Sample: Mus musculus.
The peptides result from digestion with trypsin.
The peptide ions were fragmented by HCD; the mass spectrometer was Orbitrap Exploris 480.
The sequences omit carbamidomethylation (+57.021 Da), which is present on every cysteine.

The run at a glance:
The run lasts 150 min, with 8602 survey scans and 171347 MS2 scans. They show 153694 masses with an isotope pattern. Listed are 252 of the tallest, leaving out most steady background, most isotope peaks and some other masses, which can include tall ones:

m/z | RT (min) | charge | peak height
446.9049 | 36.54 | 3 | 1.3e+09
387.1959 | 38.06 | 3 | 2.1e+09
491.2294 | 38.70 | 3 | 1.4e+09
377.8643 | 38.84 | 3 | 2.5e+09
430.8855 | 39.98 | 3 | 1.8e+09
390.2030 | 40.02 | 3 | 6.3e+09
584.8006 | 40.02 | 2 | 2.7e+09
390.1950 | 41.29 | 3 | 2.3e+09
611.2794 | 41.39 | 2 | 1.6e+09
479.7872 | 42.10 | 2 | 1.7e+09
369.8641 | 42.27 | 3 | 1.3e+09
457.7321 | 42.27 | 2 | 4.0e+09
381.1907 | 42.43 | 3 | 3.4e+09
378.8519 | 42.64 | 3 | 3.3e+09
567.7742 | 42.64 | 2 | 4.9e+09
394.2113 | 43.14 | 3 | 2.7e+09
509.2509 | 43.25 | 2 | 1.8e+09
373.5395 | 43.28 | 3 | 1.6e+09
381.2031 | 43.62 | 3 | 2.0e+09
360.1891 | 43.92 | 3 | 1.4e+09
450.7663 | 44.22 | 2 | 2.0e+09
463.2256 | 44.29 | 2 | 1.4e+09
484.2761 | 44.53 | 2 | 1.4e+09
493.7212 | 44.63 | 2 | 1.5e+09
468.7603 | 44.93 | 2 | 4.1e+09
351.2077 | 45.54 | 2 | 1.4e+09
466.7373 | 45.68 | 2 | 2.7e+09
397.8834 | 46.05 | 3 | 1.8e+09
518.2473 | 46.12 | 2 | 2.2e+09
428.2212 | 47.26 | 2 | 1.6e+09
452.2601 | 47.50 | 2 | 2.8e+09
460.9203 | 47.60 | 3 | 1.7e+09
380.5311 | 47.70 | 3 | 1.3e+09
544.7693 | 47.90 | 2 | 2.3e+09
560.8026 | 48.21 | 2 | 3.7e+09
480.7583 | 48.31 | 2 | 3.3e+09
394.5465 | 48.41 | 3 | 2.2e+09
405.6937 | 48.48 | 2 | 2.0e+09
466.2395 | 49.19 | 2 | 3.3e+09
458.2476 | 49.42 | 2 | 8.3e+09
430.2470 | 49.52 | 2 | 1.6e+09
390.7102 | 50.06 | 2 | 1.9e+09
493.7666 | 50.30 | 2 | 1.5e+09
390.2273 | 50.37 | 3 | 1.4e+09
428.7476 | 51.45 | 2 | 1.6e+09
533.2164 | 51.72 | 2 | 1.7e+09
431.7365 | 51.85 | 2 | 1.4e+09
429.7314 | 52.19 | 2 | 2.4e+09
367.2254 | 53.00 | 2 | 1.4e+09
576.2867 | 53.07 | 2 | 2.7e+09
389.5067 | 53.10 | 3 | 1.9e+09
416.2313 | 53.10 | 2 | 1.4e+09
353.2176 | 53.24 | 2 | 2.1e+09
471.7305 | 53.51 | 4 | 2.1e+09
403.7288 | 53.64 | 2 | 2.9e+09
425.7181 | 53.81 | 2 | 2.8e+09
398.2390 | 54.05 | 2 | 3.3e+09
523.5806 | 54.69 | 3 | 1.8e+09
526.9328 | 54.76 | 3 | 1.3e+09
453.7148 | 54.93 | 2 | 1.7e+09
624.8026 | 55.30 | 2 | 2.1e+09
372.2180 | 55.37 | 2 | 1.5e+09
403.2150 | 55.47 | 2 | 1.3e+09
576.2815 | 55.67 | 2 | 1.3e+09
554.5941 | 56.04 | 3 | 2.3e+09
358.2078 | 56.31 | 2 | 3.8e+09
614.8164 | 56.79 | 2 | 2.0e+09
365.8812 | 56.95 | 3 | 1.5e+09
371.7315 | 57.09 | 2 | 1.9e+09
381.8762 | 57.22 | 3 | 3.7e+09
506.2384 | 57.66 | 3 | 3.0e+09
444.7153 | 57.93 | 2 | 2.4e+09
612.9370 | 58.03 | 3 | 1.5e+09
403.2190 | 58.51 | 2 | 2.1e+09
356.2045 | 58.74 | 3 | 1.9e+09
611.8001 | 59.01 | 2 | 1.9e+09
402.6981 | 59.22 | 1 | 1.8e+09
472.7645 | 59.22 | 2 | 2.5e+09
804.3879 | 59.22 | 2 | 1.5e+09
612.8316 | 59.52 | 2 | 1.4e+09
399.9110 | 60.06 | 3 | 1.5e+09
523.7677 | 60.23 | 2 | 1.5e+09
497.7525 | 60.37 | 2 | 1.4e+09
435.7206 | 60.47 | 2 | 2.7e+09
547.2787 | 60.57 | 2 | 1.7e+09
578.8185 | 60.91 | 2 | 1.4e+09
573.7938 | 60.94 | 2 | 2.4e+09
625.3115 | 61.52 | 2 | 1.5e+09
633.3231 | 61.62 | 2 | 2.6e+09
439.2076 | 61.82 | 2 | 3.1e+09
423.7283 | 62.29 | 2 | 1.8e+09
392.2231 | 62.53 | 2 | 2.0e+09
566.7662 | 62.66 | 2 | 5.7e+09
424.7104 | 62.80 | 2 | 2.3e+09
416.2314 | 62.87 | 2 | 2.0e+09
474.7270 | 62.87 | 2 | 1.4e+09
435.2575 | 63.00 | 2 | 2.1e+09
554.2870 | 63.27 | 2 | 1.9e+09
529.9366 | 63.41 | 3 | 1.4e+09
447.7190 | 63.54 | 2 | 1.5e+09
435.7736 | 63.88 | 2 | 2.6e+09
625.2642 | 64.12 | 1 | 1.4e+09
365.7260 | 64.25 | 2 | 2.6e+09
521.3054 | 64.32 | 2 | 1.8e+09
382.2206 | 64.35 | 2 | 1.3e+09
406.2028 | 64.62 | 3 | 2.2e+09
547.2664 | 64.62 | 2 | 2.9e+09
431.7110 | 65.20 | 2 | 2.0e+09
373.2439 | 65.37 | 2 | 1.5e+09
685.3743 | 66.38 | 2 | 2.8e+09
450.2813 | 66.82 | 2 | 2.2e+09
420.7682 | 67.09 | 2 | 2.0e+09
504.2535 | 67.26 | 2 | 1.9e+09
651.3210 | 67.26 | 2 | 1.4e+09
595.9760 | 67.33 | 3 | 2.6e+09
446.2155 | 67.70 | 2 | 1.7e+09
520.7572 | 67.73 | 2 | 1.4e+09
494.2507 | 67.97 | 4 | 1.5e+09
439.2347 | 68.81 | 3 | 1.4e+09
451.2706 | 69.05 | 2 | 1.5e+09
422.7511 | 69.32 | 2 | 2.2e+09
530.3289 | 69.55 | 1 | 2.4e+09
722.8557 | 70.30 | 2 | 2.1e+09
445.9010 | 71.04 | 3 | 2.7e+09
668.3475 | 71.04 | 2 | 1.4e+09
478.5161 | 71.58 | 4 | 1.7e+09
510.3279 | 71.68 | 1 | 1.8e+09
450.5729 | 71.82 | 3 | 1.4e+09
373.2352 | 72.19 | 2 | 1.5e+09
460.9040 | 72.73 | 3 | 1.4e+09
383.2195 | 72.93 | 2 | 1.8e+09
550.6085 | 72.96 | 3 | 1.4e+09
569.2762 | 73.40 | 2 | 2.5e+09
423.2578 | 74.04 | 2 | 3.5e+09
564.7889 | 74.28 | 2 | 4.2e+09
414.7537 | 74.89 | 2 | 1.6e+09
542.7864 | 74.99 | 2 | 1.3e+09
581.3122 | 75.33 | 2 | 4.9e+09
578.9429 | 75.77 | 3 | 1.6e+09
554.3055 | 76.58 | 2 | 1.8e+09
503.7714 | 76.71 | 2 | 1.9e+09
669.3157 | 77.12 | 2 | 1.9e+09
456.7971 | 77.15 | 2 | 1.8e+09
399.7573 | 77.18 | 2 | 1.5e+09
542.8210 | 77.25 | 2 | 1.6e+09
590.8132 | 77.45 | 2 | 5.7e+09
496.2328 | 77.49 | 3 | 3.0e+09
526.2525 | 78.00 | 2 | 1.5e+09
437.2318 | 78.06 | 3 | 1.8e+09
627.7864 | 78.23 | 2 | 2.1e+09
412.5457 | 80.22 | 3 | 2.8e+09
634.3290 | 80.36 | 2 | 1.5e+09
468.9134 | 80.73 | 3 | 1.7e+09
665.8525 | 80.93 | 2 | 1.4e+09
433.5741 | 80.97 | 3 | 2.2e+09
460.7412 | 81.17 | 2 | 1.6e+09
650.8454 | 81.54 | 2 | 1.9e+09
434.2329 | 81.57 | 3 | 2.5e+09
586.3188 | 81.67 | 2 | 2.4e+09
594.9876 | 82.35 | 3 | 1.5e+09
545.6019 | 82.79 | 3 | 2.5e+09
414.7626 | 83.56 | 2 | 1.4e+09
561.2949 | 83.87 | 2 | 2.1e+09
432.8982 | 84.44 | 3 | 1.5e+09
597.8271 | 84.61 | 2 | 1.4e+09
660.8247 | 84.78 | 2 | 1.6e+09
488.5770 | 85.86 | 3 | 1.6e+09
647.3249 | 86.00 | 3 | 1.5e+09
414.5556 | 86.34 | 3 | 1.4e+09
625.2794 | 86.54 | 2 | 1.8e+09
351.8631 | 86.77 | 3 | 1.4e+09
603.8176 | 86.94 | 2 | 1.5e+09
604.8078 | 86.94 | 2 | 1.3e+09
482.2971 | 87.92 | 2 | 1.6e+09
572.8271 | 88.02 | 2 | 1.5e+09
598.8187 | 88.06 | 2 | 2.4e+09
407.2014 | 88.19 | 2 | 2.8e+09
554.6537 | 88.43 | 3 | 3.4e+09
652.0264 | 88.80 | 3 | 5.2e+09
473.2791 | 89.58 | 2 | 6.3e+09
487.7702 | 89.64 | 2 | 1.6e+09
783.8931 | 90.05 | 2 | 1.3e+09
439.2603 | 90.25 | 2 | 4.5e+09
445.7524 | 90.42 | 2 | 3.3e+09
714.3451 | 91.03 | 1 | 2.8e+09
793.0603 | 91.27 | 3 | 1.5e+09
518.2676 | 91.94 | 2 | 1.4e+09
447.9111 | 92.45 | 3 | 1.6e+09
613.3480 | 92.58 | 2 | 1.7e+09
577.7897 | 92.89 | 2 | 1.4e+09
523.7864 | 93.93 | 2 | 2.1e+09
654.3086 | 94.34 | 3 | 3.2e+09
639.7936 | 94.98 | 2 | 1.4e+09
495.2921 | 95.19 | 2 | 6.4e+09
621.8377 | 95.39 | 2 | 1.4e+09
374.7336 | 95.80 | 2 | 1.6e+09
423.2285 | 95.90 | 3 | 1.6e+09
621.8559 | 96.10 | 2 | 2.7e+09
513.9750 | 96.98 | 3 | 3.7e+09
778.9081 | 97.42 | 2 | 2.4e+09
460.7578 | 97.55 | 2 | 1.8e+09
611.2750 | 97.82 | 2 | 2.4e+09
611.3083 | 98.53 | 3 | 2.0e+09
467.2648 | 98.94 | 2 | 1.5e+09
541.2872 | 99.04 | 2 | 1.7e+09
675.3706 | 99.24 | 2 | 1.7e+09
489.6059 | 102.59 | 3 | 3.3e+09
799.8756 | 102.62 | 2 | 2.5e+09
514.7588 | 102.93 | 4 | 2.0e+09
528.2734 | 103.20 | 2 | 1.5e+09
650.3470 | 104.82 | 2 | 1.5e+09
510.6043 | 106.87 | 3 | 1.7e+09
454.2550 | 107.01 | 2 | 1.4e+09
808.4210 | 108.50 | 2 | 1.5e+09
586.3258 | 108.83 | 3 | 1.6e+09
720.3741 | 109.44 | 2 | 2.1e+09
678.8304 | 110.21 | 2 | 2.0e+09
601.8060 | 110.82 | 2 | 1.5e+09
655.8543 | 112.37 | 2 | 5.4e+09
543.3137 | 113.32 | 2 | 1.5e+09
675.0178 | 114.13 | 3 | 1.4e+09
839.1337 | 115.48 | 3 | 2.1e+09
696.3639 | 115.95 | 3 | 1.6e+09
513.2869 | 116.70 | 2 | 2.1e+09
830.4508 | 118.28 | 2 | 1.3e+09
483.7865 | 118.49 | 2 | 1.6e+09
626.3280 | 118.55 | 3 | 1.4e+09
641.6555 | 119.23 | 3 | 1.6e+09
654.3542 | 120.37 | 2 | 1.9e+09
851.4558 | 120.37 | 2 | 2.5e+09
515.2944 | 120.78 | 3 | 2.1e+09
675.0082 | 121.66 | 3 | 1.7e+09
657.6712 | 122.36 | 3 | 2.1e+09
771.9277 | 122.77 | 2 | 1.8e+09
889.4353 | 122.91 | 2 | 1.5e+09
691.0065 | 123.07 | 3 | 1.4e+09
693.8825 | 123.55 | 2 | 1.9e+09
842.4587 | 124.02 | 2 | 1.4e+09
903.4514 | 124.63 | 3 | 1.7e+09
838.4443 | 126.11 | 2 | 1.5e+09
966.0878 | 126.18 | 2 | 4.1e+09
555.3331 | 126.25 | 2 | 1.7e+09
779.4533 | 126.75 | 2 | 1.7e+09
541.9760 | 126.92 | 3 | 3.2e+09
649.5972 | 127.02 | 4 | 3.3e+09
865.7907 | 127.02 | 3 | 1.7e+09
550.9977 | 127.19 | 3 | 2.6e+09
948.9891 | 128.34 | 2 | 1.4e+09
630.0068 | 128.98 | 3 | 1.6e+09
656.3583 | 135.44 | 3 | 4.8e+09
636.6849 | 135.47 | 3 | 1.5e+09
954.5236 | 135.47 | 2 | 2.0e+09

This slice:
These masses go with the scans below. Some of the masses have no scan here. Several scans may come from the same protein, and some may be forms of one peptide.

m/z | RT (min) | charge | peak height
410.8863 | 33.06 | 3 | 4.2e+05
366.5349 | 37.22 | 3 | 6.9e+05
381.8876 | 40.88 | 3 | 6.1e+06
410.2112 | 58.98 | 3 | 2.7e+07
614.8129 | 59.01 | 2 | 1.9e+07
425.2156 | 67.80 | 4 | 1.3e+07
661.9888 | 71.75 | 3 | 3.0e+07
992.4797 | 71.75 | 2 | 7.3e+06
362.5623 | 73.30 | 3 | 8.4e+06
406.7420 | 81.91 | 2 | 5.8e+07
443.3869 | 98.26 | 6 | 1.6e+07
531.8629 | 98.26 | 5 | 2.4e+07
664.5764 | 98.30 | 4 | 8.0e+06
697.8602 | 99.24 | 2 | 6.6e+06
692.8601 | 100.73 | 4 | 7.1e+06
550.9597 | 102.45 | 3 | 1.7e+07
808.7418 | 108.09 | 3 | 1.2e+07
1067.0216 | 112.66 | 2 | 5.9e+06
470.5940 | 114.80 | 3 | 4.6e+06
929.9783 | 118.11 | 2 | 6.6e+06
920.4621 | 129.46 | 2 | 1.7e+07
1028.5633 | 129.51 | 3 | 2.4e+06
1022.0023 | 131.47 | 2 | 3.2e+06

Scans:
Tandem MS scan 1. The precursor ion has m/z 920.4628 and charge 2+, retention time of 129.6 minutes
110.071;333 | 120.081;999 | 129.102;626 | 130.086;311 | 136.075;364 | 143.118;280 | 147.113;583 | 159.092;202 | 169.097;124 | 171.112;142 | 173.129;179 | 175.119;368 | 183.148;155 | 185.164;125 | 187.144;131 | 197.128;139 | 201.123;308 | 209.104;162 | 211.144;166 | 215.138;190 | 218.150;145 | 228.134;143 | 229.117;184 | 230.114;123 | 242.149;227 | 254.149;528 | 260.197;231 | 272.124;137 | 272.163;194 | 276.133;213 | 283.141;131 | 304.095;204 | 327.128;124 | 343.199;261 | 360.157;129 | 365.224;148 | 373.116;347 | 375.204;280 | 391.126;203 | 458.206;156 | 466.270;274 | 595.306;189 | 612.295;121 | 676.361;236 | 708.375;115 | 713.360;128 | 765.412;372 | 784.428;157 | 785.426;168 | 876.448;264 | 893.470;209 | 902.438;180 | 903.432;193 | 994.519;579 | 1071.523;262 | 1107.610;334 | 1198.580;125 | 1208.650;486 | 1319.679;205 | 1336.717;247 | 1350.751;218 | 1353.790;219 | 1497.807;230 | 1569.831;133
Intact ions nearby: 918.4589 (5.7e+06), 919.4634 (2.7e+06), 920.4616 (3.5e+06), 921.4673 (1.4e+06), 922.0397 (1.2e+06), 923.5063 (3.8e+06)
What each peak is:
y1	147.113
y2	218.150
y3	365.224
y4	466.270
y5	595.306
y7	765.412
y8	893.470
y9	994.519
y10	1107.610
y11	1208.650
y12	1336.717
b3	304.095
b4	391.126
y1-H2O	129.102
y1-NH3	130.086
y2-NH3	201.123
y8-NH3	876.448
y12-NH3	1319.679
b4-H2O	373.116
int GL-CO	143.118
int GL	171.112
int TL-CO	187.144
int TL-H2O	197.128
int TL	215.138
int QT	230.114
int LQ	242.149
int LQT	343.199
imm F	120.081
Putative peptide: DGMSLQTLTQGLETFAK
Match confidence: 99%

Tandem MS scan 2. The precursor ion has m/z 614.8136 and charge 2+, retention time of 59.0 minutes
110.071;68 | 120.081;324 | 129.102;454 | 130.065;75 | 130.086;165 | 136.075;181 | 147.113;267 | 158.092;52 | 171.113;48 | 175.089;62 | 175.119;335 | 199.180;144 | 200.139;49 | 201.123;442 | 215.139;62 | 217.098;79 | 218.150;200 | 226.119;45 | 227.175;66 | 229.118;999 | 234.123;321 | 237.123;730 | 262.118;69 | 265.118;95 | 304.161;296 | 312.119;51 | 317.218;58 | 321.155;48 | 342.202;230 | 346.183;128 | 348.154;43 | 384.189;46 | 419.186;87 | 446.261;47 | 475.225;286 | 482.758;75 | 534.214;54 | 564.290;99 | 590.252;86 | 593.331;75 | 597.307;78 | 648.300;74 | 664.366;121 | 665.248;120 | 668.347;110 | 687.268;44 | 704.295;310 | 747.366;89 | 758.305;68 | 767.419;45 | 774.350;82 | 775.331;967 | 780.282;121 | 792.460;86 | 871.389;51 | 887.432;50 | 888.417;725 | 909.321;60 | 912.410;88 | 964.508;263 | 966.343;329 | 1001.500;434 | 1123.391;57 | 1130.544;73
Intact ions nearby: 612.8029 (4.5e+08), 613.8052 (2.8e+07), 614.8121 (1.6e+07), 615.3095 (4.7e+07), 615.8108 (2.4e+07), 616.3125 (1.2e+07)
What each peak is:
y1	147.113
y2	218.150
y3	317.218
y4	446.261
y5	593.331
y6	664.366
y7	792.460
y9	964.508
y9++	482.758
y10++	564.290
b2	265.118
b8	912.410
y1-H2O	129.102
y1-NH3	130.086
y2-H2O	200.139
y2-NH3	201.123
a2	237.123
int AFE	348.154
imm F	120.081
imm Y	136.075
Putative peptide: TYGDKAFEVAK
Match confidence: 99%
Likely also present: NFGEDMDDER, charge 2, m/z 614.23; its peaks: y1 175.119, b2 262.118, y2 304.161, y3 419.186, y4 534.214, y6 780.282, y7 909.321, y8 966.343

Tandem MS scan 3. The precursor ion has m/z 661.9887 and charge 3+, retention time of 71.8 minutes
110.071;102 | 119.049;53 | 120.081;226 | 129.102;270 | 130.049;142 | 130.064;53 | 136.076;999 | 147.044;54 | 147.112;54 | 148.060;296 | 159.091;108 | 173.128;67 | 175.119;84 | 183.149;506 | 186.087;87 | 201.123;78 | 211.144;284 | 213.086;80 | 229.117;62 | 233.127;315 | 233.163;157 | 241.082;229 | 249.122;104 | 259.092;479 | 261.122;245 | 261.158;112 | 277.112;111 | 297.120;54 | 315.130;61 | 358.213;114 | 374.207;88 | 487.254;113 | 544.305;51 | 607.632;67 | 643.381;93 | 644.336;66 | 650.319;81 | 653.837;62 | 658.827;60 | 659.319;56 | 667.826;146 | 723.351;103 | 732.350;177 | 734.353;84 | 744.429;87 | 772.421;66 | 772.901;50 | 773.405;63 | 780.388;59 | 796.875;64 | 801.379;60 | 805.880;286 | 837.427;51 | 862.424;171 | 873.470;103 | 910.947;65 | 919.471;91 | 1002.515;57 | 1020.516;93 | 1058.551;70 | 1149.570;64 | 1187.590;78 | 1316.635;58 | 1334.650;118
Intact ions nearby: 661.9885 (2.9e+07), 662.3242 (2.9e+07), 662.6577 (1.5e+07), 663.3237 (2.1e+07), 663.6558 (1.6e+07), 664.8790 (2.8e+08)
What each peak is:
y1	148.060
y6	734.353
y8	919.471
y9	1020.516
y10	1149.570
y12	1334.650
y12++	667.826
y13++	732.350
y14++	805.880
y15++	862.424
y16++	910.947
y16+++	607.632
b2	261.122
b3	374.207
b5	650.319
y1-H2O	130.049
y2-H2O	259.092
y9-H2O	1002.515
y12-H2O	1316.635
y12-H2O++	658.827
y12-NH3++	659.319
y13-H2O++	723.351
y14-H2O++	796.875
a2	233.127
int TV-CO	173.128
int PL-CO	183.149
int GQ	186.087
int TV	201.123
int PL	211.144
int VE	229.117
int LF-CO	233.163
int LF	261.158
int EGQ-H2O	297.120
int EGQ	315.130
int PLF	358.213
int PLFE	487.254
imm F	120.081
imm Y	136.076
Putative peptide: YPLFEGQETGKKETVEE
Match confidence: 99%

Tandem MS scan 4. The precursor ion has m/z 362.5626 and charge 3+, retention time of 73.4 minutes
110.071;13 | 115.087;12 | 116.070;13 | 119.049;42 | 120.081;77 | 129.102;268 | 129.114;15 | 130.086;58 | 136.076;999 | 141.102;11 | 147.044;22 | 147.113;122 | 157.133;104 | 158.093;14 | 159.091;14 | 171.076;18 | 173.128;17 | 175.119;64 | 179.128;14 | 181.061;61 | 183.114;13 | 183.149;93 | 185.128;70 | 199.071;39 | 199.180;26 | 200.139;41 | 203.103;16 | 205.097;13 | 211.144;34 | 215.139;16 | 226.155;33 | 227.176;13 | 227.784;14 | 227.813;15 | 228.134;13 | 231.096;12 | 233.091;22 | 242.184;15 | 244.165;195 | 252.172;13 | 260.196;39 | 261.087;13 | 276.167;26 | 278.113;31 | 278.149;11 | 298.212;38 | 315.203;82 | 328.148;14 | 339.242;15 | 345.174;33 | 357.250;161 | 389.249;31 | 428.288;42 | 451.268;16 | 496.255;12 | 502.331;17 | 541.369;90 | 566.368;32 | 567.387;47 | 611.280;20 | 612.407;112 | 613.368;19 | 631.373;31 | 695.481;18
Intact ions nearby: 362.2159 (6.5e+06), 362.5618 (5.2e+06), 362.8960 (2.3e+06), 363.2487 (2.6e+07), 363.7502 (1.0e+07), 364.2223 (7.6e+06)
What each peak is:
y1	147.113
y2	260.196
y3	357.250
y3++	179.128
y5	567.387
y6	695.481
b2	278.113
y1-H2O	129.102
y1-NH3	130.086
y2-H2O	242.184
b2-NH3	261.087
int PI-CO	183.149
int NL-CO	200.139
int PI	211.144
int KP	226.155
int NL	228.134
imm Y	136.076
Putative peptide: YNLKPIPLK
Match confidence: 99%

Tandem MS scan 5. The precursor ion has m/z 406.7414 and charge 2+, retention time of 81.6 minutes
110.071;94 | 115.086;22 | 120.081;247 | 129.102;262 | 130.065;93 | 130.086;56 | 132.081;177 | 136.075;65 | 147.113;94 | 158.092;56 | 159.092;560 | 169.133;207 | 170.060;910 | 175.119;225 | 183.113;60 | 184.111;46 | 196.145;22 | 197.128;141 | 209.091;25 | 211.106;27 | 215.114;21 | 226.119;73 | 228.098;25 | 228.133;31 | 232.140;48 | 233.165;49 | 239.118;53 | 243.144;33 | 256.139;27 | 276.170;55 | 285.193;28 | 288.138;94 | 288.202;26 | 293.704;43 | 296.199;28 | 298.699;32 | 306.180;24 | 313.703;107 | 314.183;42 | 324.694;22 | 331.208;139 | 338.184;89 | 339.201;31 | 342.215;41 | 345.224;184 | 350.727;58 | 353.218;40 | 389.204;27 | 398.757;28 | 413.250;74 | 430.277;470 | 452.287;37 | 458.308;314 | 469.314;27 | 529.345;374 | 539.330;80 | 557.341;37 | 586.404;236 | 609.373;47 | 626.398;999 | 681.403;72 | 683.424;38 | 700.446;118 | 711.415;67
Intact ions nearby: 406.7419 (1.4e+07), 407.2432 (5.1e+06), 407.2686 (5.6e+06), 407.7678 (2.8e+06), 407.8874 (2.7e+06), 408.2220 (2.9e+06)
What each peak is:
y1	175.119
y3	331.208
y4	430.277
y5	529.345
y6	626.398
y6++	313.703
y1-NH3	158.092
y3-NH3	314.183
y4-NH3	413.250
y6-NH3	609.373
int PVV	296.199
int PVVG	353.218
int PVVGV	452.287
imm W	159.092
Putative peptide: WPVVGVR
Match confidence: 99%

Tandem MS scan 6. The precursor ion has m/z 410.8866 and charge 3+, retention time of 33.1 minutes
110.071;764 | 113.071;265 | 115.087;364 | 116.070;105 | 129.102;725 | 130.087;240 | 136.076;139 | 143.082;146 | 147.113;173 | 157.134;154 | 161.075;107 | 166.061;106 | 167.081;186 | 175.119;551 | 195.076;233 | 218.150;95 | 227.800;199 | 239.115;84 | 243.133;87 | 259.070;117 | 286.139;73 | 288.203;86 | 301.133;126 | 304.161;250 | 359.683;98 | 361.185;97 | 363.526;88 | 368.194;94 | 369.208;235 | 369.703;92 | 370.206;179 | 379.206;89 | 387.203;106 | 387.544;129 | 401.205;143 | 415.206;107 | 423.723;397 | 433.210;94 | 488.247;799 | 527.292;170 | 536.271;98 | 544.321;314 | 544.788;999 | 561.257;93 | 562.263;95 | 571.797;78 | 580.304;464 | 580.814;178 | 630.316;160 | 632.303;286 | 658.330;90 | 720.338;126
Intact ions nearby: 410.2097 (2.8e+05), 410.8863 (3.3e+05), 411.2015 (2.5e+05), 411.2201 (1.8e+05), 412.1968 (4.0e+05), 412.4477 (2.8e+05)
What each peak is:
y1	175.119
y2	304.161
y3	433.210
y5++	359.683
y6++	423.723
y7++	488.247
y8++	544.788
y8+++	363.526
y9++	580.304
b2	143.082
y6-NH3++	415.206
y8-NH3++	536.271
y9-NH3++	571.797
a2	115.087
Putative peptide: AALEKEREER
Match confidence: 99%

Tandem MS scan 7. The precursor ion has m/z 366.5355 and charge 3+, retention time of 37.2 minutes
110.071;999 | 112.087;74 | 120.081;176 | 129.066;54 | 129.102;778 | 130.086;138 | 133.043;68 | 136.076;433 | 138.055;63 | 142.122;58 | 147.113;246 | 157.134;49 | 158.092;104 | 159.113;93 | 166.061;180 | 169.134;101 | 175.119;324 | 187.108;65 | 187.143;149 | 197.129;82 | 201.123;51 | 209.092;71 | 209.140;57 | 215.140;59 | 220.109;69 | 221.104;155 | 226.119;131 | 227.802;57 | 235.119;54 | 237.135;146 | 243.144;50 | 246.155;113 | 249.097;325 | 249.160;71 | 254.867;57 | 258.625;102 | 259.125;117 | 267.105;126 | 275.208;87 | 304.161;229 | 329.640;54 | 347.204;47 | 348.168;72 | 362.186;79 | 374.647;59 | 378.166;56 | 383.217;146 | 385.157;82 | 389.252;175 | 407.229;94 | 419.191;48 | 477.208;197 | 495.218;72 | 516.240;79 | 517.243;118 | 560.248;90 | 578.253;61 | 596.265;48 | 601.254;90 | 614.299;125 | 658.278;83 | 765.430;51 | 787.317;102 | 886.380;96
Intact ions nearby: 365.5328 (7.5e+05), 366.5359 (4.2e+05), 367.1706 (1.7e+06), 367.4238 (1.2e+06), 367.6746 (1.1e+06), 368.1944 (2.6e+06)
What each peak is:
y1	147.113
y2	275.208
y3	389.252
b2	267.105
b4	495.218
b5	596.265
y1-H2O	129.102
y1-NH3	130.086
b2-H2O	249.097
b3-H2O	362.186
b4-H2O	477.208
b5-H2O	578.253
imm H	110.071
Putative peptide: EHLDTLNKK
Match confidence: 99%

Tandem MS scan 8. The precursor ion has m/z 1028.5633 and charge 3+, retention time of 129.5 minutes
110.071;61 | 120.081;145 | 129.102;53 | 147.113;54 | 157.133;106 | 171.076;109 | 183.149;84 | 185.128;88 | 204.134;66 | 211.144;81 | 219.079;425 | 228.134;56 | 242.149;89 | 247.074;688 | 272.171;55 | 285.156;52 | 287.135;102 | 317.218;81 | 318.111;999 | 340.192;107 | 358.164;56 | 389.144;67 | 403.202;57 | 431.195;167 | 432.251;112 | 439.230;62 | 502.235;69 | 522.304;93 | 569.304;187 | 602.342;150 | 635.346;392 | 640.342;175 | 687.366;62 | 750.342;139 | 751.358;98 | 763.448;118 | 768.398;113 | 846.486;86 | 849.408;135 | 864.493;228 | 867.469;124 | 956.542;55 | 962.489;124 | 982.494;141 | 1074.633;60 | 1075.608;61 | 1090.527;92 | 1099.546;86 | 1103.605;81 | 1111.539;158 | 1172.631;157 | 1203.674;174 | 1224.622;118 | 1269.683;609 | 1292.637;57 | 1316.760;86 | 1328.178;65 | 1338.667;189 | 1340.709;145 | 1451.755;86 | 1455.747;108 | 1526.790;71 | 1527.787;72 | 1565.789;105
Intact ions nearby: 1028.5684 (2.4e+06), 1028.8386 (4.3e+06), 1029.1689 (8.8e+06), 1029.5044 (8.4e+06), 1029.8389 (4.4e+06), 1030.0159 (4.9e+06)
What each peak is:
y2	272.171
y6	750.342
y7	849.408
y8	962.489
y10	1172.631
y11	1269.683
y11++	635.346
y12	1340.709
y13	1455.747
y14	1526.790
b2	185.128
b5	522.304
b7	763.448
b8	864.493
b10	1074.633
b11	1203.674
b11++	602.342
b12	1316.760
b8-H2O	846.486
a2	157.133
imm H	110.071
y14 isotope	1527.787
Putative peptide: ALSHILQTPIEILQADAPPIIVGEEYPR
Match confidence: 99%

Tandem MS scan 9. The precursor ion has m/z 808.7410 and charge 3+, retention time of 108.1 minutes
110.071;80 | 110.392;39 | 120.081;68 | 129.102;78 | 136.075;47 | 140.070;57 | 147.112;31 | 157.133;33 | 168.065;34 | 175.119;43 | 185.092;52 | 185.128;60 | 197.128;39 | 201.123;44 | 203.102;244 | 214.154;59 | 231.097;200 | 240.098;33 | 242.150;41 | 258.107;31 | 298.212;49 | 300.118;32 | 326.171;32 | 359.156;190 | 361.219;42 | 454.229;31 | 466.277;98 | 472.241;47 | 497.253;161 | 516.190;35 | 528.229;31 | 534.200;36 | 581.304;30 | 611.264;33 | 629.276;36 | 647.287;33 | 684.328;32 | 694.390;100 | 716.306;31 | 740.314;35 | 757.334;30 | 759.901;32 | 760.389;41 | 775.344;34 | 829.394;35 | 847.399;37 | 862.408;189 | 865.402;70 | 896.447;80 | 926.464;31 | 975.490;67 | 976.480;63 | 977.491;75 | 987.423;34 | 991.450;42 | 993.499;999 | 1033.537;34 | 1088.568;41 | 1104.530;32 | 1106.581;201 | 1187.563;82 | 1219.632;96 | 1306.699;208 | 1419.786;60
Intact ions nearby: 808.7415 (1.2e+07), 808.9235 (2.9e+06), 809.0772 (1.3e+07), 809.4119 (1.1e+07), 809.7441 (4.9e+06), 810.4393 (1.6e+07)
What each peak is:
y1	147.112
y3	466.277
y4	581.304
y5	694.390
y7	896.447
y8	993.499
y8++	497.253
y9	1106.581
y11	1306.699
y12	1419.786
y16++	926.464
y18++	1033.537
b2	231.097
b3	359.156
b4	472.241
b7	775.344
y1-H2O	129.102
y8-H2O	975.490
y8-NH3	976.480
y9-H2O	1088.568
b4-H2O	454.229
b7-H2O	757.334
b9-H2O	987.423
a2	203.102
int PS	185.092
int IS	201.123
int QL-CO	214.154
int EQ-H2O	240.098
int QL	242.150
int EQ	258.107
int PSD	300.118
int PSDID	528.229
int PSDIDR	684.328
imm Y	136.075
y8-NH3 isotope	977.491
Putative peptide: TEQLTDSTEISLLPSDIDRYK
Match confidence: 99%
Likely also present: AILVDLEPGTMDSVR, charge 2, m/z 808.42; its peaks: y1 175.119, b2 185.128, b3 298.212, y3 361.219, y8 862.408, y9 991.450, y10 1104.530

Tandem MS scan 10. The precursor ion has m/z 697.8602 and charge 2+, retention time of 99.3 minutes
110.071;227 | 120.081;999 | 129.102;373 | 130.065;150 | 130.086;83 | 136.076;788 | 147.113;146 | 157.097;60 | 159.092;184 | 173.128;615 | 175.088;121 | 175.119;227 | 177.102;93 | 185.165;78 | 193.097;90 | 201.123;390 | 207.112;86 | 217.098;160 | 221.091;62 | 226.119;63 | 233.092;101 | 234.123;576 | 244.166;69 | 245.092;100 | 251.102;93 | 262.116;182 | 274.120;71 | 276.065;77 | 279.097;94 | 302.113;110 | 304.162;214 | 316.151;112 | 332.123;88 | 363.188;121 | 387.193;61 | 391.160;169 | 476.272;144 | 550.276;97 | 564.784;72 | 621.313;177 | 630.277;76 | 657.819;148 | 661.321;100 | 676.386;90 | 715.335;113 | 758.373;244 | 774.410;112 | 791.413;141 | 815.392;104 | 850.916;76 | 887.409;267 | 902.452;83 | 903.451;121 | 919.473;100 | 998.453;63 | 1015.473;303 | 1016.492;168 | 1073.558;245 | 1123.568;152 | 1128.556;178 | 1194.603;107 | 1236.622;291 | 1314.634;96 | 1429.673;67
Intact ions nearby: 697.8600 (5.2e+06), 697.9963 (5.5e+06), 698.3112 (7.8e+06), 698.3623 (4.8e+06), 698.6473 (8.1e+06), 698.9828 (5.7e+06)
What each peak is:
y1	147.113
y3	363.188
y4	476.272
y6	676.386
y7	791.413
y8	919.473
y10	1123.568
y11	1194.603
b2	201.123
y1-H2O	129.102
y1-NH3	130.086
y8-NH3	902.452
a2	173.128
a3	244.166
int DSI	316.151
int FQD	391.160
imm F	120.081
Putative peptide: SLAGFQDSILTDK
Match confidence: 99%
Likely also present: YDGFDCVYGLELNKDER, charge 3, m/z 698.31; its peaks: y1 175.119, b2 279.097, y2 304.162, y6 774.410, y7 903.451, y9 1073.558, y10 1236.622

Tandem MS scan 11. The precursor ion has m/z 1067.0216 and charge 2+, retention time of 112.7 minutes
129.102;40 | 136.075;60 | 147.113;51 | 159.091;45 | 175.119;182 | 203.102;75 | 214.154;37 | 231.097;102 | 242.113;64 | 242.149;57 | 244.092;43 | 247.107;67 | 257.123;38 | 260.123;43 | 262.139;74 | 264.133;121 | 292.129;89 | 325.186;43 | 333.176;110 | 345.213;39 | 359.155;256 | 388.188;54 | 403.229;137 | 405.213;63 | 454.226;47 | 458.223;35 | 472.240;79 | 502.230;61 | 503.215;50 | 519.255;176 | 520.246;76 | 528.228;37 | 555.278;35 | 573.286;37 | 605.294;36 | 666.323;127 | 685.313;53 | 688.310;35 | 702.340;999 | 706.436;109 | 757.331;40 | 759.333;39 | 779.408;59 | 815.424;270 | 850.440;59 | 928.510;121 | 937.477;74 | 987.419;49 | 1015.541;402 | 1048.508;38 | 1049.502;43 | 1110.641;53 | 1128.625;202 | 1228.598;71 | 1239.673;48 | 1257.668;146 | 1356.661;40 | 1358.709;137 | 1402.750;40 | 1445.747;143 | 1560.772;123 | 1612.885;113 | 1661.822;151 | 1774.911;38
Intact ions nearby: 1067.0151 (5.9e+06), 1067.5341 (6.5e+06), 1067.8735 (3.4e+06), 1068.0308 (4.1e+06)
Against scan 9, the neutral mass is about 291.17 Da lighter. Recurring here: that scan's b2, b3 and b4. Moved by the same mass: that scan's y8 to 702.340 (y6 here), y9 to 815.424 (y7 here), y11 to 1015.541 (y9 here), y12 to 1128.625 (y10 here).
What each peak is:
y1	175.119
y3	403.229
y5	605.294
y6	702.340
y7	815.424
y8	928.510
y9	1015.541
y10	1128.625
y11	1257.668
y12	1358.709
y13	1445.747
y14	1560.772
y15	1661.822
y16	1774.911
b2	231.097
b3	359.155
b4	472.240
b5	573.286
b6	688.310
y6-NH3	685.313
b4-H2O	454.226
b5-H2O	555.278
b7-H2O	757.331
b9-H2O	987.419
a2	203.102
int QL-CO	214.154
int QL	242.149
int QLTD	458.223
int PSDID	528.228
Putative peptide: TEQLTDSTEISLLPSDIDR
Match confidence: 90%
Likely also present: TTGIVM[+15.9949]DSGDGVTHTVPIYEGYALPHAILR, charge 3, m/z 1067.21; its peaks: b3 260.123, y6 706.436, y10 1110.641, y12 1402.750, y14 1612.885

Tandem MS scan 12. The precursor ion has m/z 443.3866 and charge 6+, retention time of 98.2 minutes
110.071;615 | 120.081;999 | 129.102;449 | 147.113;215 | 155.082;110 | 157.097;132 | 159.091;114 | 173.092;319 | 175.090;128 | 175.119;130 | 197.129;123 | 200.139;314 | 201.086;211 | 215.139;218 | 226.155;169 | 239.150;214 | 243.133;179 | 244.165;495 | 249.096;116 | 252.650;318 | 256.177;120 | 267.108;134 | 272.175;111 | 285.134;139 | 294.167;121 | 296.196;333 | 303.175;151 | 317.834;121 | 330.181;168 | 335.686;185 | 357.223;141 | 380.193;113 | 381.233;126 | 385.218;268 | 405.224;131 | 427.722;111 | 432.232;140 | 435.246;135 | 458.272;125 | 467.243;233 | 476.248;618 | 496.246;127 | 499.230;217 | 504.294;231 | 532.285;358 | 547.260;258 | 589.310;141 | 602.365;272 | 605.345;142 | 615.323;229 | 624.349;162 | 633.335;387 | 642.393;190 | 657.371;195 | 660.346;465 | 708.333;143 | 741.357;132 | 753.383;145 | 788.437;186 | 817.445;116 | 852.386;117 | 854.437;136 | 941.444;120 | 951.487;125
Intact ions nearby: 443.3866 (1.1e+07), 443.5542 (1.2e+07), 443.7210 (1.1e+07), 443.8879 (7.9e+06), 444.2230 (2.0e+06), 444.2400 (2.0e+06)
What each peak is:
y1	147.113
y2	244.165
y4	496.246
y5	624.349
y6	753.383
y7	854.437
y7++	427.722
y8	951.487
y8++	476.248
y8+++	317.834
b2	256.177
b3	385.218
b4	532.285
b5	633.335
y1-H2O	129.102
y2-H2O	226.155
y8-H2O++	467.243
b2-NH3	239.150
b2-NH3++	120.081
b5-H2O	615.323
a3	357.223
a4	504.294
int AE-CO	173.092
int AE	201.086
int EI-CO	215.139
int EI	243.133
int EH-H2O	249.096
int EH	267.108
int HF	285.134
int IEH	380.193
int HFVD	499.230
int PTEKDH	708.333
imm H	110.071
Putative peptide: VREFTMAEIEHFVDPTEKDHPK
Match confidence: 99%

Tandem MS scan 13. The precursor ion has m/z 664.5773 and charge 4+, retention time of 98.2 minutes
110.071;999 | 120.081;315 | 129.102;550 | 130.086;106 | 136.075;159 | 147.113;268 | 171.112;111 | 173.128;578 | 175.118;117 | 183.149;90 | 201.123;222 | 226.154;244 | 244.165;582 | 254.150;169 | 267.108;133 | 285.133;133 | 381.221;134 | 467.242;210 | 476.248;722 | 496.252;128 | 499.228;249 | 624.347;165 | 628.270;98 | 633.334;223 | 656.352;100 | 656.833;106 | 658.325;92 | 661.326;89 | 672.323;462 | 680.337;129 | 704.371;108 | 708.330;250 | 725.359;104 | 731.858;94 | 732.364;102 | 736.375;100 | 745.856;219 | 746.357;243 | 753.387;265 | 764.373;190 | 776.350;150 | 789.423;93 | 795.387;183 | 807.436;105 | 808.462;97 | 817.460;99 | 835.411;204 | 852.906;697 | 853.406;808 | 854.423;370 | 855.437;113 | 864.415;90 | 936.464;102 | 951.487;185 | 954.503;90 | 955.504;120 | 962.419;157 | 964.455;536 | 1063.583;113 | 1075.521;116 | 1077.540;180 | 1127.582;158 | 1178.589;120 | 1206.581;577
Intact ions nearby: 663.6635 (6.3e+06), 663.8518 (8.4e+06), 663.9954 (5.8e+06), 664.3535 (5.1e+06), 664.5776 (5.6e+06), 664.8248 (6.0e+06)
The same neutral mass as scan 12, in a different charge state and at about the same time. The peaks in common include scan 12's b5, y1, y2, y4, y5, y6, y8 and y8++.
What each peak is:
y1	147.113
y2	244.165
y3	381.221
y4	496.252
y5	624.347
y6	753.387
y8	951.487
y8++	476.248
y11++	656.833
y12++	725.359
b5	633.334
b6	764.373
b7	835.411
b8	964.455
b9	1077.540
b10	1206.581
b11++	672.323
b12++	745.856
b13++	795.387
b14++	852.906
y1-H2O	129.102
y1-NH3	130.086
y2-H2O	226.154
y8-H2O++	467.242
b2-NH3++	120.081
b6-H2O	746.357
a6	736.375
a8	936.464
a10	1178.589
int EH	267.108
int HF	285.133
int HFVD	499.228
int PTEKDH	708.330
imm H	110.071
b14++ isotope	853.406
Putative peptide: VREFTMAEIEHFVDPTEKDHPK
Match confidence: 99%

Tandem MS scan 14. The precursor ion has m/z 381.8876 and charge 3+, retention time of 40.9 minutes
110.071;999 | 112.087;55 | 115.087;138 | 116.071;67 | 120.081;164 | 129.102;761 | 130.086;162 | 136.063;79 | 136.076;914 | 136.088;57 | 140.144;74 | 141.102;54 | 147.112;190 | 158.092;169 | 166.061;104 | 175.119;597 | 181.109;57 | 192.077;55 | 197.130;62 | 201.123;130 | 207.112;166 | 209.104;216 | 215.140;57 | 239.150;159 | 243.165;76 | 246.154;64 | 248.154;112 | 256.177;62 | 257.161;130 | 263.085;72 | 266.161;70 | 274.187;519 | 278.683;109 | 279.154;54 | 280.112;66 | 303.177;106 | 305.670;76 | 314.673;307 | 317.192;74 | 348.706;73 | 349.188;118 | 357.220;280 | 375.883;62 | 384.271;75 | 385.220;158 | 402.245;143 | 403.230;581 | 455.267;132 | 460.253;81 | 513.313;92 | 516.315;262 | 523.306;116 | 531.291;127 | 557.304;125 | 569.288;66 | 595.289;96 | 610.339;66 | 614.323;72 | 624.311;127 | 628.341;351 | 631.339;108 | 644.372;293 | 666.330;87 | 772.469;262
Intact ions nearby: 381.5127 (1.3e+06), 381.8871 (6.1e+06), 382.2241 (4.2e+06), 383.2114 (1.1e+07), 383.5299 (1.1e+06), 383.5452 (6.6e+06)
What each peak is:
y1	175.119
y2	274.187
y3	403.230
y4	516.315
y5	631.339
b2	256.177
b3	384.271
b4	513.313
b4++	257.161
b5	628.341
b5++	314.673
y1-NH3	158.092
y3-H2O	385.220
b2-NH3	239.150
b2-NH3++	120.081
b4-H2O++	248.154
b5-H2O++	305.670
parent-H2O+++	375.883
imm R-NH3	112.087
Putative peptide: VRKEDIEVR
Match confidence: 99%

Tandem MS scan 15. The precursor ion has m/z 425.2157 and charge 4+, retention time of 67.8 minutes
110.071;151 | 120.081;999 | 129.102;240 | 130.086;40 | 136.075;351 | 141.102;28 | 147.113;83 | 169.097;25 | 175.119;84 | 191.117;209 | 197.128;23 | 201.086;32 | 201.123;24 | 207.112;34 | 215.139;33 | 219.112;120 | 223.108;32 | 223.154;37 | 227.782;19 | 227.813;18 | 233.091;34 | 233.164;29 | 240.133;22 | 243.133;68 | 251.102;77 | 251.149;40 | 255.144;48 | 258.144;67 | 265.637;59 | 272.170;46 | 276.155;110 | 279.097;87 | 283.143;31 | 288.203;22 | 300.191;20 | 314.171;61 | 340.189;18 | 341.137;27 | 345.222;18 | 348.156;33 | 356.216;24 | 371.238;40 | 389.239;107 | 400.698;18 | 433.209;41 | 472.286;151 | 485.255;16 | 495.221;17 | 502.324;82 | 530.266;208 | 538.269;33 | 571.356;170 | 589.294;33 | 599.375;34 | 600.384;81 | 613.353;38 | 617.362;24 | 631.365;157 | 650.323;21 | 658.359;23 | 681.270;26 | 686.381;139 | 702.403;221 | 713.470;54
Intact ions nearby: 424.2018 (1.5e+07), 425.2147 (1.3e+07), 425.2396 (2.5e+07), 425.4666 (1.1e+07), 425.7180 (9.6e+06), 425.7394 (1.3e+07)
What each peak is:
y1	175.119
y4	433.209
y5	530.266
y5++	265.637
y6	658.359
y11++	650.323
b2	197.128
int HEDL	495.221
imm H	110.071
imm F	120.081
Putative peptide: VPAMHEDLFKPSGNR
Match confidence: 90%

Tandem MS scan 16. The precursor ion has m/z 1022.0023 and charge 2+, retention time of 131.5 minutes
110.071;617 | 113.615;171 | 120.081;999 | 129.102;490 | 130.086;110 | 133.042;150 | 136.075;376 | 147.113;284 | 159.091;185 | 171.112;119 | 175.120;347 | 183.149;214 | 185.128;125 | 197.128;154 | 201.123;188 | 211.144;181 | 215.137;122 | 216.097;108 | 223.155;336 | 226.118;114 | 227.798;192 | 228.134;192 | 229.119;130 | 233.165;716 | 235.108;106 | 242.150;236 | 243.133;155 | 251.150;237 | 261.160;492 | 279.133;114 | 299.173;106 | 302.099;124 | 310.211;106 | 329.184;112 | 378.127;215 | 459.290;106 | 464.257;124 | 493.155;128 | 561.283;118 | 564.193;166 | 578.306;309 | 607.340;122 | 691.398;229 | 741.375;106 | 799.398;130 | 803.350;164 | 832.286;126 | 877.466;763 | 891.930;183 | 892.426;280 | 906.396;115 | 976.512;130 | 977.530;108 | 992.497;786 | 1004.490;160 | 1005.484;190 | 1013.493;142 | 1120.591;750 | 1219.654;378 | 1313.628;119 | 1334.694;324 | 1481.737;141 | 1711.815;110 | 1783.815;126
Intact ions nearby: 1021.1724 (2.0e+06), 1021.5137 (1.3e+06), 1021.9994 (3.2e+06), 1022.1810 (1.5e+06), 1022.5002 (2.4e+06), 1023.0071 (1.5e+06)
What each peak is:
y1	175.120
y4	464.257
y5	578.306
y6	691.398
y7	877.466
y8	992.497
y9	1120.591
y10	1219.654
y11	1334.694
y12	1481.737
y12++	741.375
y14	1711.815
y15++	891.930
b2	261.160
y5-NH3	561.283
a2	233.165
parent-NH3++	1013.493
int LA	185.128
int IN	228.134
int INA	299.173
int ADD	302.099
int DDFD	493.155
imm F	120.081
imm W	159.091
y15++ isotope	892.426
Putative peptide: FLADDFDVKDWINAAFR
Match confidence: 99%

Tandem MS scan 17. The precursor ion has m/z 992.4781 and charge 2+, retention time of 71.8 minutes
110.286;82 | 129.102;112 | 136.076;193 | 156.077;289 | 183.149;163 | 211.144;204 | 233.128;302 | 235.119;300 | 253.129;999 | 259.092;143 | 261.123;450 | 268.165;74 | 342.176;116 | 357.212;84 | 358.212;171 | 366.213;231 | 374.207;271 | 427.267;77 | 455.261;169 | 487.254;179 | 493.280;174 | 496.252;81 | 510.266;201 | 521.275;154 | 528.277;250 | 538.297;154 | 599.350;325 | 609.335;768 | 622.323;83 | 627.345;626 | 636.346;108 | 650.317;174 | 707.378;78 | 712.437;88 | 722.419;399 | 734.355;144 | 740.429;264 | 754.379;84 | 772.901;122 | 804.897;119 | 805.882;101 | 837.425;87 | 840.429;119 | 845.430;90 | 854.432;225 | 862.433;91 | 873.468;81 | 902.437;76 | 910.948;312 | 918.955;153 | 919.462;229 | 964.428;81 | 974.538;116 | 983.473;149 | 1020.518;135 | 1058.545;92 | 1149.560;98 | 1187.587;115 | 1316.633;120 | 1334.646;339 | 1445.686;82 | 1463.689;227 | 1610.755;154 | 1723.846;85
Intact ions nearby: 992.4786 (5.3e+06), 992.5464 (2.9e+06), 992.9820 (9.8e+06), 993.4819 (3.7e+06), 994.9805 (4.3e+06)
The same neutral mass as scan 3, at another charge and at about the same time. Shared peaks include scan 3's b5, y6, y8, y9, y10, y12, y14++ and y16++.
What each peak is:
y6	734.355
y8	919.462
y9	1020.518
y10	1149.560
y12	1334.646
y13	1463.689
y14	1610.755
y14++	805.882
y15	1723.846
y16++	910.948
b2	261.123
b3	374.207
b4	521.275
b5	650.317
b13++	754.379
b14++	804.897
b15++	854.432
b16++	918.955
y2-H2O	259.092
y7-NH3	845.430
y8-NH3	902.437
y12-H2O	1316.633
y13-H2O	1445.686
a2	233.128
a4	493.280
a5	622.323
parent-H2O++	983.473
int PLF	358.212
int PLFE	487.254
imm Y	136.076
Putative peptide: YPLFEGQETGKKETVEE
Match confidence: 99%

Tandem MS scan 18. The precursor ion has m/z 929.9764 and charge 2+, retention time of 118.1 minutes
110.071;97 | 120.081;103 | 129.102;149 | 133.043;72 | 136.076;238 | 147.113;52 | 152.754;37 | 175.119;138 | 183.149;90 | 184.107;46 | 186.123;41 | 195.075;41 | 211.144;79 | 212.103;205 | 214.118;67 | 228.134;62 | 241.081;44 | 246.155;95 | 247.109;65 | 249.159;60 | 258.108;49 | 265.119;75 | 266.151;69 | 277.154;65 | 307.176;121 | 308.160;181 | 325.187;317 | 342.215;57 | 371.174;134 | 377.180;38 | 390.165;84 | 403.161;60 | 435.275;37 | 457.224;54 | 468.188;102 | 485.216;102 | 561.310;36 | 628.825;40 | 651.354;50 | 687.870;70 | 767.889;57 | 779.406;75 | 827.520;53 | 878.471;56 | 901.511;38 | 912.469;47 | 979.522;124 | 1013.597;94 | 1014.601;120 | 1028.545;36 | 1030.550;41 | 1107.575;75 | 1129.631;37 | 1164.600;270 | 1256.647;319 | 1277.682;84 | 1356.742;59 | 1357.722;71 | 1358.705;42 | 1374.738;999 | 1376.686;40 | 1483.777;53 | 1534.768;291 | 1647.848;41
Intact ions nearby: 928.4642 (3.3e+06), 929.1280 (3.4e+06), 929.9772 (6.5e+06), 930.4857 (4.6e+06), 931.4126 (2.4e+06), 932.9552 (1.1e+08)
What each peak is:
y1	175.119
y3	435.275
y6	779.406
y7	878.471
y8	979.522
y9	1107.575
y10	1164.600
y11	1277.682
y12	1374.738
y12++	687.870
y13	1534.768
y13++	767.889
y14	1647.848
b2	212.103
b3	325.187
b4	485.216
y12-NH3	1357.722
b2-NH3	195.075
b3-H2O	307.176
b3-NH3	308.160
b4-NH3	468.188
a2	184.107
a4	457.224
int PL-CO	183.149
int PL	211.144
int VQ	228.134
int PLC	371.174
imm F	120.081
imm C(cam)	133.043
Putative peptide: NPLCPLGQTVQSELFR
Match confidence: 99%

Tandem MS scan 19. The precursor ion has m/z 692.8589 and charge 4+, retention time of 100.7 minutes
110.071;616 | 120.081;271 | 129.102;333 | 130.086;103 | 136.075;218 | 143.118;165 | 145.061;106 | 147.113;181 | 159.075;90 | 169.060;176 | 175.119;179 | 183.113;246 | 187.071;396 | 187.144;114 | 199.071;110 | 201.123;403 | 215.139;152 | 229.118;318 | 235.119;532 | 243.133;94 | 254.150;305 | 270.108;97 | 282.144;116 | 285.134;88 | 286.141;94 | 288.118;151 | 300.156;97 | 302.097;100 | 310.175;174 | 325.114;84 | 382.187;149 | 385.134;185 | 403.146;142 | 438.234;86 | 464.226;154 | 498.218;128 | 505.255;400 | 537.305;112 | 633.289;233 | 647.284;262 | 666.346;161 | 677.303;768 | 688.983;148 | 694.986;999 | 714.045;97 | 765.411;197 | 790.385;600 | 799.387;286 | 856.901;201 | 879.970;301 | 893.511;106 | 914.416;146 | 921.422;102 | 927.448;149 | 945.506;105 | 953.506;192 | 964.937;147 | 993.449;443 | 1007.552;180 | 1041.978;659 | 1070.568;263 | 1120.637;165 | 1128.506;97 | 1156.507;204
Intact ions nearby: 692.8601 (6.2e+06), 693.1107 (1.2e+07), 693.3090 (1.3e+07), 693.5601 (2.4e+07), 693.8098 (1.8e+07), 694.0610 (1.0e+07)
What each peak is:
y1	147.113
y2	310.175
y3	438.234
y4	537.305
y5	666.346
y6	765.411
y7	893.511
y8	1007.552
y9	1120.637
y15++	879.970
y16++	953.506
y18++	1070.568
y18+++	714.045
b2	229.118
b3	286.141
y1-H2O	129.102
y1-NH3	130.086
b5-H2O	498.218
a2	201.123
int GET-H2O	270.108
int GET	288.118
int DGE	302.097
int PHF	382.187
int DGET	403.146
imm H	110.071
imm F	120.081
imm Y	136.075
Putative peptide: LDGETIPHFPANQEVLNKVEVQYK
Match confidence: 99%
Likely also present: EGIESGDPGTDDGRFYFHLGDAMQR, charge 4, m/z 693.31; its peaks: y1 175.119, b2 187.071, b3 300.156, y4 505.255, y6 677.303, y7 790.385, y8 927.448

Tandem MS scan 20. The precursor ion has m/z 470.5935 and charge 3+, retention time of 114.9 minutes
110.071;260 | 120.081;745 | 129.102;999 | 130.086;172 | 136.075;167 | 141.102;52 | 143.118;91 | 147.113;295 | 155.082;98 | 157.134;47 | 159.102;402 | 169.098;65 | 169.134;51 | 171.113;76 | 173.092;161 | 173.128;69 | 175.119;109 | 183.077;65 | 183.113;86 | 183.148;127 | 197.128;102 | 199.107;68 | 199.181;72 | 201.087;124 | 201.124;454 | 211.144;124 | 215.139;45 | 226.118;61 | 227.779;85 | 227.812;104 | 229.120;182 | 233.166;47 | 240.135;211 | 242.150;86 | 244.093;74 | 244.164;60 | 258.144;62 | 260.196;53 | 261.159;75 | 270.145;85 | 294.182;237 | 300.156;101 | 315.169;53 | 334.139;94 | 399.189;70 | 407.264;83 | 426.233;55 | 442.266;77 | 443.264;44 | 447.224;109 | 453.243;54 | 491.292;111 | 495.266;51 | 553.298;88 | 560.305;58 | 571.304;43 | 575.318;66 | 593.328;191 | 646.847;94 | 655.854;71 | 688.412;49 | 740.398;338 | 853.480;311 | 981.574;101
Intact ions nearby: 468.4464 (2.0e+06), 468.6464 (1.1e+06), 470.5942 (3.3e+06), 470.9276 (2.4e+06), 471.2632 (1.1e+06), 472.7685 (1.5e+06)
What each peak is:
y1	147.113
y2	294.182
y3	407.264
y5	593.328
y6	740.398
y7	853.480
y8	981.574
y8++	491.292
y11++	655.854
b2	229.120
b3	300.156
y1-H2O	129.102
y1-NH3	130.086
y5-H2O	575.318
y11-H2O++	646.847
b5-H2O++	270.145
a2	201.124
int EA-CO	173.092
int EA-H2O	183.077
int EA	201.087
int LF-CO	233.166
int EK-H2O	240.135
int EK	258.144
int LF	261.159
int FGE	334.139
int AEKL	442.266
int LFGE	447.224
imm F	120.081
Putative peptide: VEAEKLFGELFK
Match confidence: 99%

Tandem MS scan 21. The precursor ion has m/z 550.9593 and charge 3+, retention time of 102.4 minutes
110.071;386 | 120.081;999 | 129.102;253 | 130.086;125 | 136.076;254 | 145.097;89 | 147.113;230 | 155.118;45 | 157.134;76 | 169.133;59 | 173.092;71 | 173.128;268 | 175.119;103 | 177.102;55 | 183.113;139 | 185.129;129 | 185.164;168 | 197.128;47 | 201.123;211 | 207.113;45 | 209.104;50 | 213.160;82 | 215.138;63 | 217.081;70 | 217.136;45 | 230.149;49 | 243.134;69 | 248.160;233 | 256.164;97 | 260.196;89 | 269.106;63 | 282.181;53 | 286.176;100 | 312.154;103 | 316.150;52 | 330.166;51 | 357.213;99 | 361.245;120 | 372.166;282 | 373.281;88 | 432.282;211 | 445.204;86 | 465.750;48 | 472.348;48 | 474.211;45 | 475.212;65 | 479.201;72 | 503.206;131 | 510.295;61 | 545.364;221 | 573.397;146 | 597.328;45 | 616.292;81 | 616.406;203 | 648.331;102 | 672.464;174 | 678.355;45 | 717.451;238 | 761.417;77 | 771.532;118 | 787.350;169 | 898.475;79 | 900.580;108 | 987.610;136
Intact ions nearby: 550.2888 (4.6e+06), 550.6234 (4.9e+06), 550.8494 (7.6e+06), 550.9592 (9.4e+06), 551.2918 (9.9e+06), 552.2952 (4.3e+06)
What each peak is:
y1	147.113
y2	248.160
y3	361.245
y4	432.282
y5	545.364
y6	616.406
y7	717.451
b3	372.166
b4	503.206
b5	616.292
b7	787.350
y1-H2O	129.102
y1-NH3	130.086
y2-H2O	230.149
a2	207.113
a4	475.212
int TA-CO	145.097
int AL-CO	157.134
int TA	173.092
int AL	185.129
int LT-H2O	197.128
int AH	209.104
int LT	215.138
int ALA	256.164
int HM	269.106
int TAL	286.176
int TALA	357.213
imm H	110.071
imm F	120.081
imm Y	136.076
Putative peptide: YAHMINGFTALALTK
Match confidence: 99%
Likely also present: LSEVVTVILK, charge 2, m/z 550.85; its peaks: b2 201.123, y2 260.196, b3 330.166, y3 373.281, y4 472.348, y5 573.397, y6 672.464, y7 771.532, y8 900.580, y9 987.610

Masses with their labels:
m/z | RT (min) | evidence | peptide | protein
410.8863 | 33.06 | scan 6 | AALEKEREER | Otud6b
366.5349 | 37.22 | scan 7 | EHLDTLNKK | Smc6
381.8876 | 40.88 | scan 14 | VRKEDIEVR | Smc6
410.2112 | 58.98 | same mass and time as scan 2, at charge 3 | TYGDKAFEVAK | Gpd2
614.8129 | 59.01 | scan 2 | TYGDKAFEVAK | Gpd2
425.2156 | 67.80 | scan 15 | VPAMHEDLFKPSGNR | Ecsit
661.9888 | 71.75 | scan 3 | YPLFEGQETGKKETVEE | Gars1
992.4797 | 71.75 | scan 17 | YPLFEGQETGKKETVEE | Gars1
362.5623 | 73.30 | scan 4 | YNLKPIPLK | Ppp1r10
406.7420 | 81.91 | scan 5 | WPVVGVR | Gpd2
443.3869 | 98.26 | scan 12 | VREFTMAEIEHFVDPTEKDHPK | Gars1
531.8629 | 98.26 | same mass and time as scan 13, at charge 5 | VREFTMAEIEHFVDPTEKDHPK | Gars1
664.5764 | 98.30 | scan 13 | VREFTMAEIEHFVDPTEKDHPK | Gars1
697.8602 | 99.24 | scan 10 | SLAGFQDSILTDK | Cog7
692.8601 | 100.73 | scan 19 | LDGETIPHFPANQEVLNKVEVQYK | Adss2
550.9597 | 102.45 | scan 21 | YAHMINGFTALALTK | Adss2
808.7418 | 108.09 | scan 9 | TEQLTDSTEISLLPSDIDRYK | Gpd2
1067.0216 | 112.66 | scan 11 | TEQLTDSTEISLLPSDIDR | Gpd2
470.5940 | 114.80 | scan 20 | VEAEKLFGELFK | R3hdm1
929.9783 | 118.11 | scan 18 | NPLCPLGQTVQSELFR | Trappc1
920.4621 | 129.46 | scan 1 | DGMSLQTLTQGLETFAK | Mdp1
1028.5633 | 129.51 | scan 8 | ALSHILQTPIEILQADAPPIIVGEEYPR | Otud6b
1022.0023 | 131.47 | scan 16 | FLADDFDVKDWINAAFR | Cog7

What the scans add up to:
- Scans 2, 5, 9 and 11: 4 peptides of Glycerol-3-phosphate dehydrogenase, mitochondrial (Gpd2, Q64521). These scans cover residues 500-510, 519-525 and 609-629 of its 727 residues.
- Scans 3, 12, 13 and 17: 2 peptides of Glycine--tRNA ligase (Gars1, Q9CZD3). These scans cover residues 333-354 and 713-729 of its 729 residues.
- Scans 6 and 8: 2 peptides of Deubiquitinase OTUD6B (Otud6b, Q8K2H2). These scans cover residues 110-119 and 234-261 of its 294 residues.
- Scans 7 and 14: 2 peptides of Structural maintenance of chromosomes protein 6 (Smc6, Q924W5). These scans cover residues 454-462 and 830-838 of its 1097 residues.
- Scans 10 and 16: 2 peptides of Conserved oligomeric Golgi complex subunit 7 (Cog7, Q3UM29). These scans cover residues 6-22 and 509-521 of its 770 residues.
- Scans 19 and 21: 2 peptides of Adenylosuccinate synthetase isozyme 2 (Adss2, P46664). These scans cover residues 348-362 and 380-403 of its 456 residues.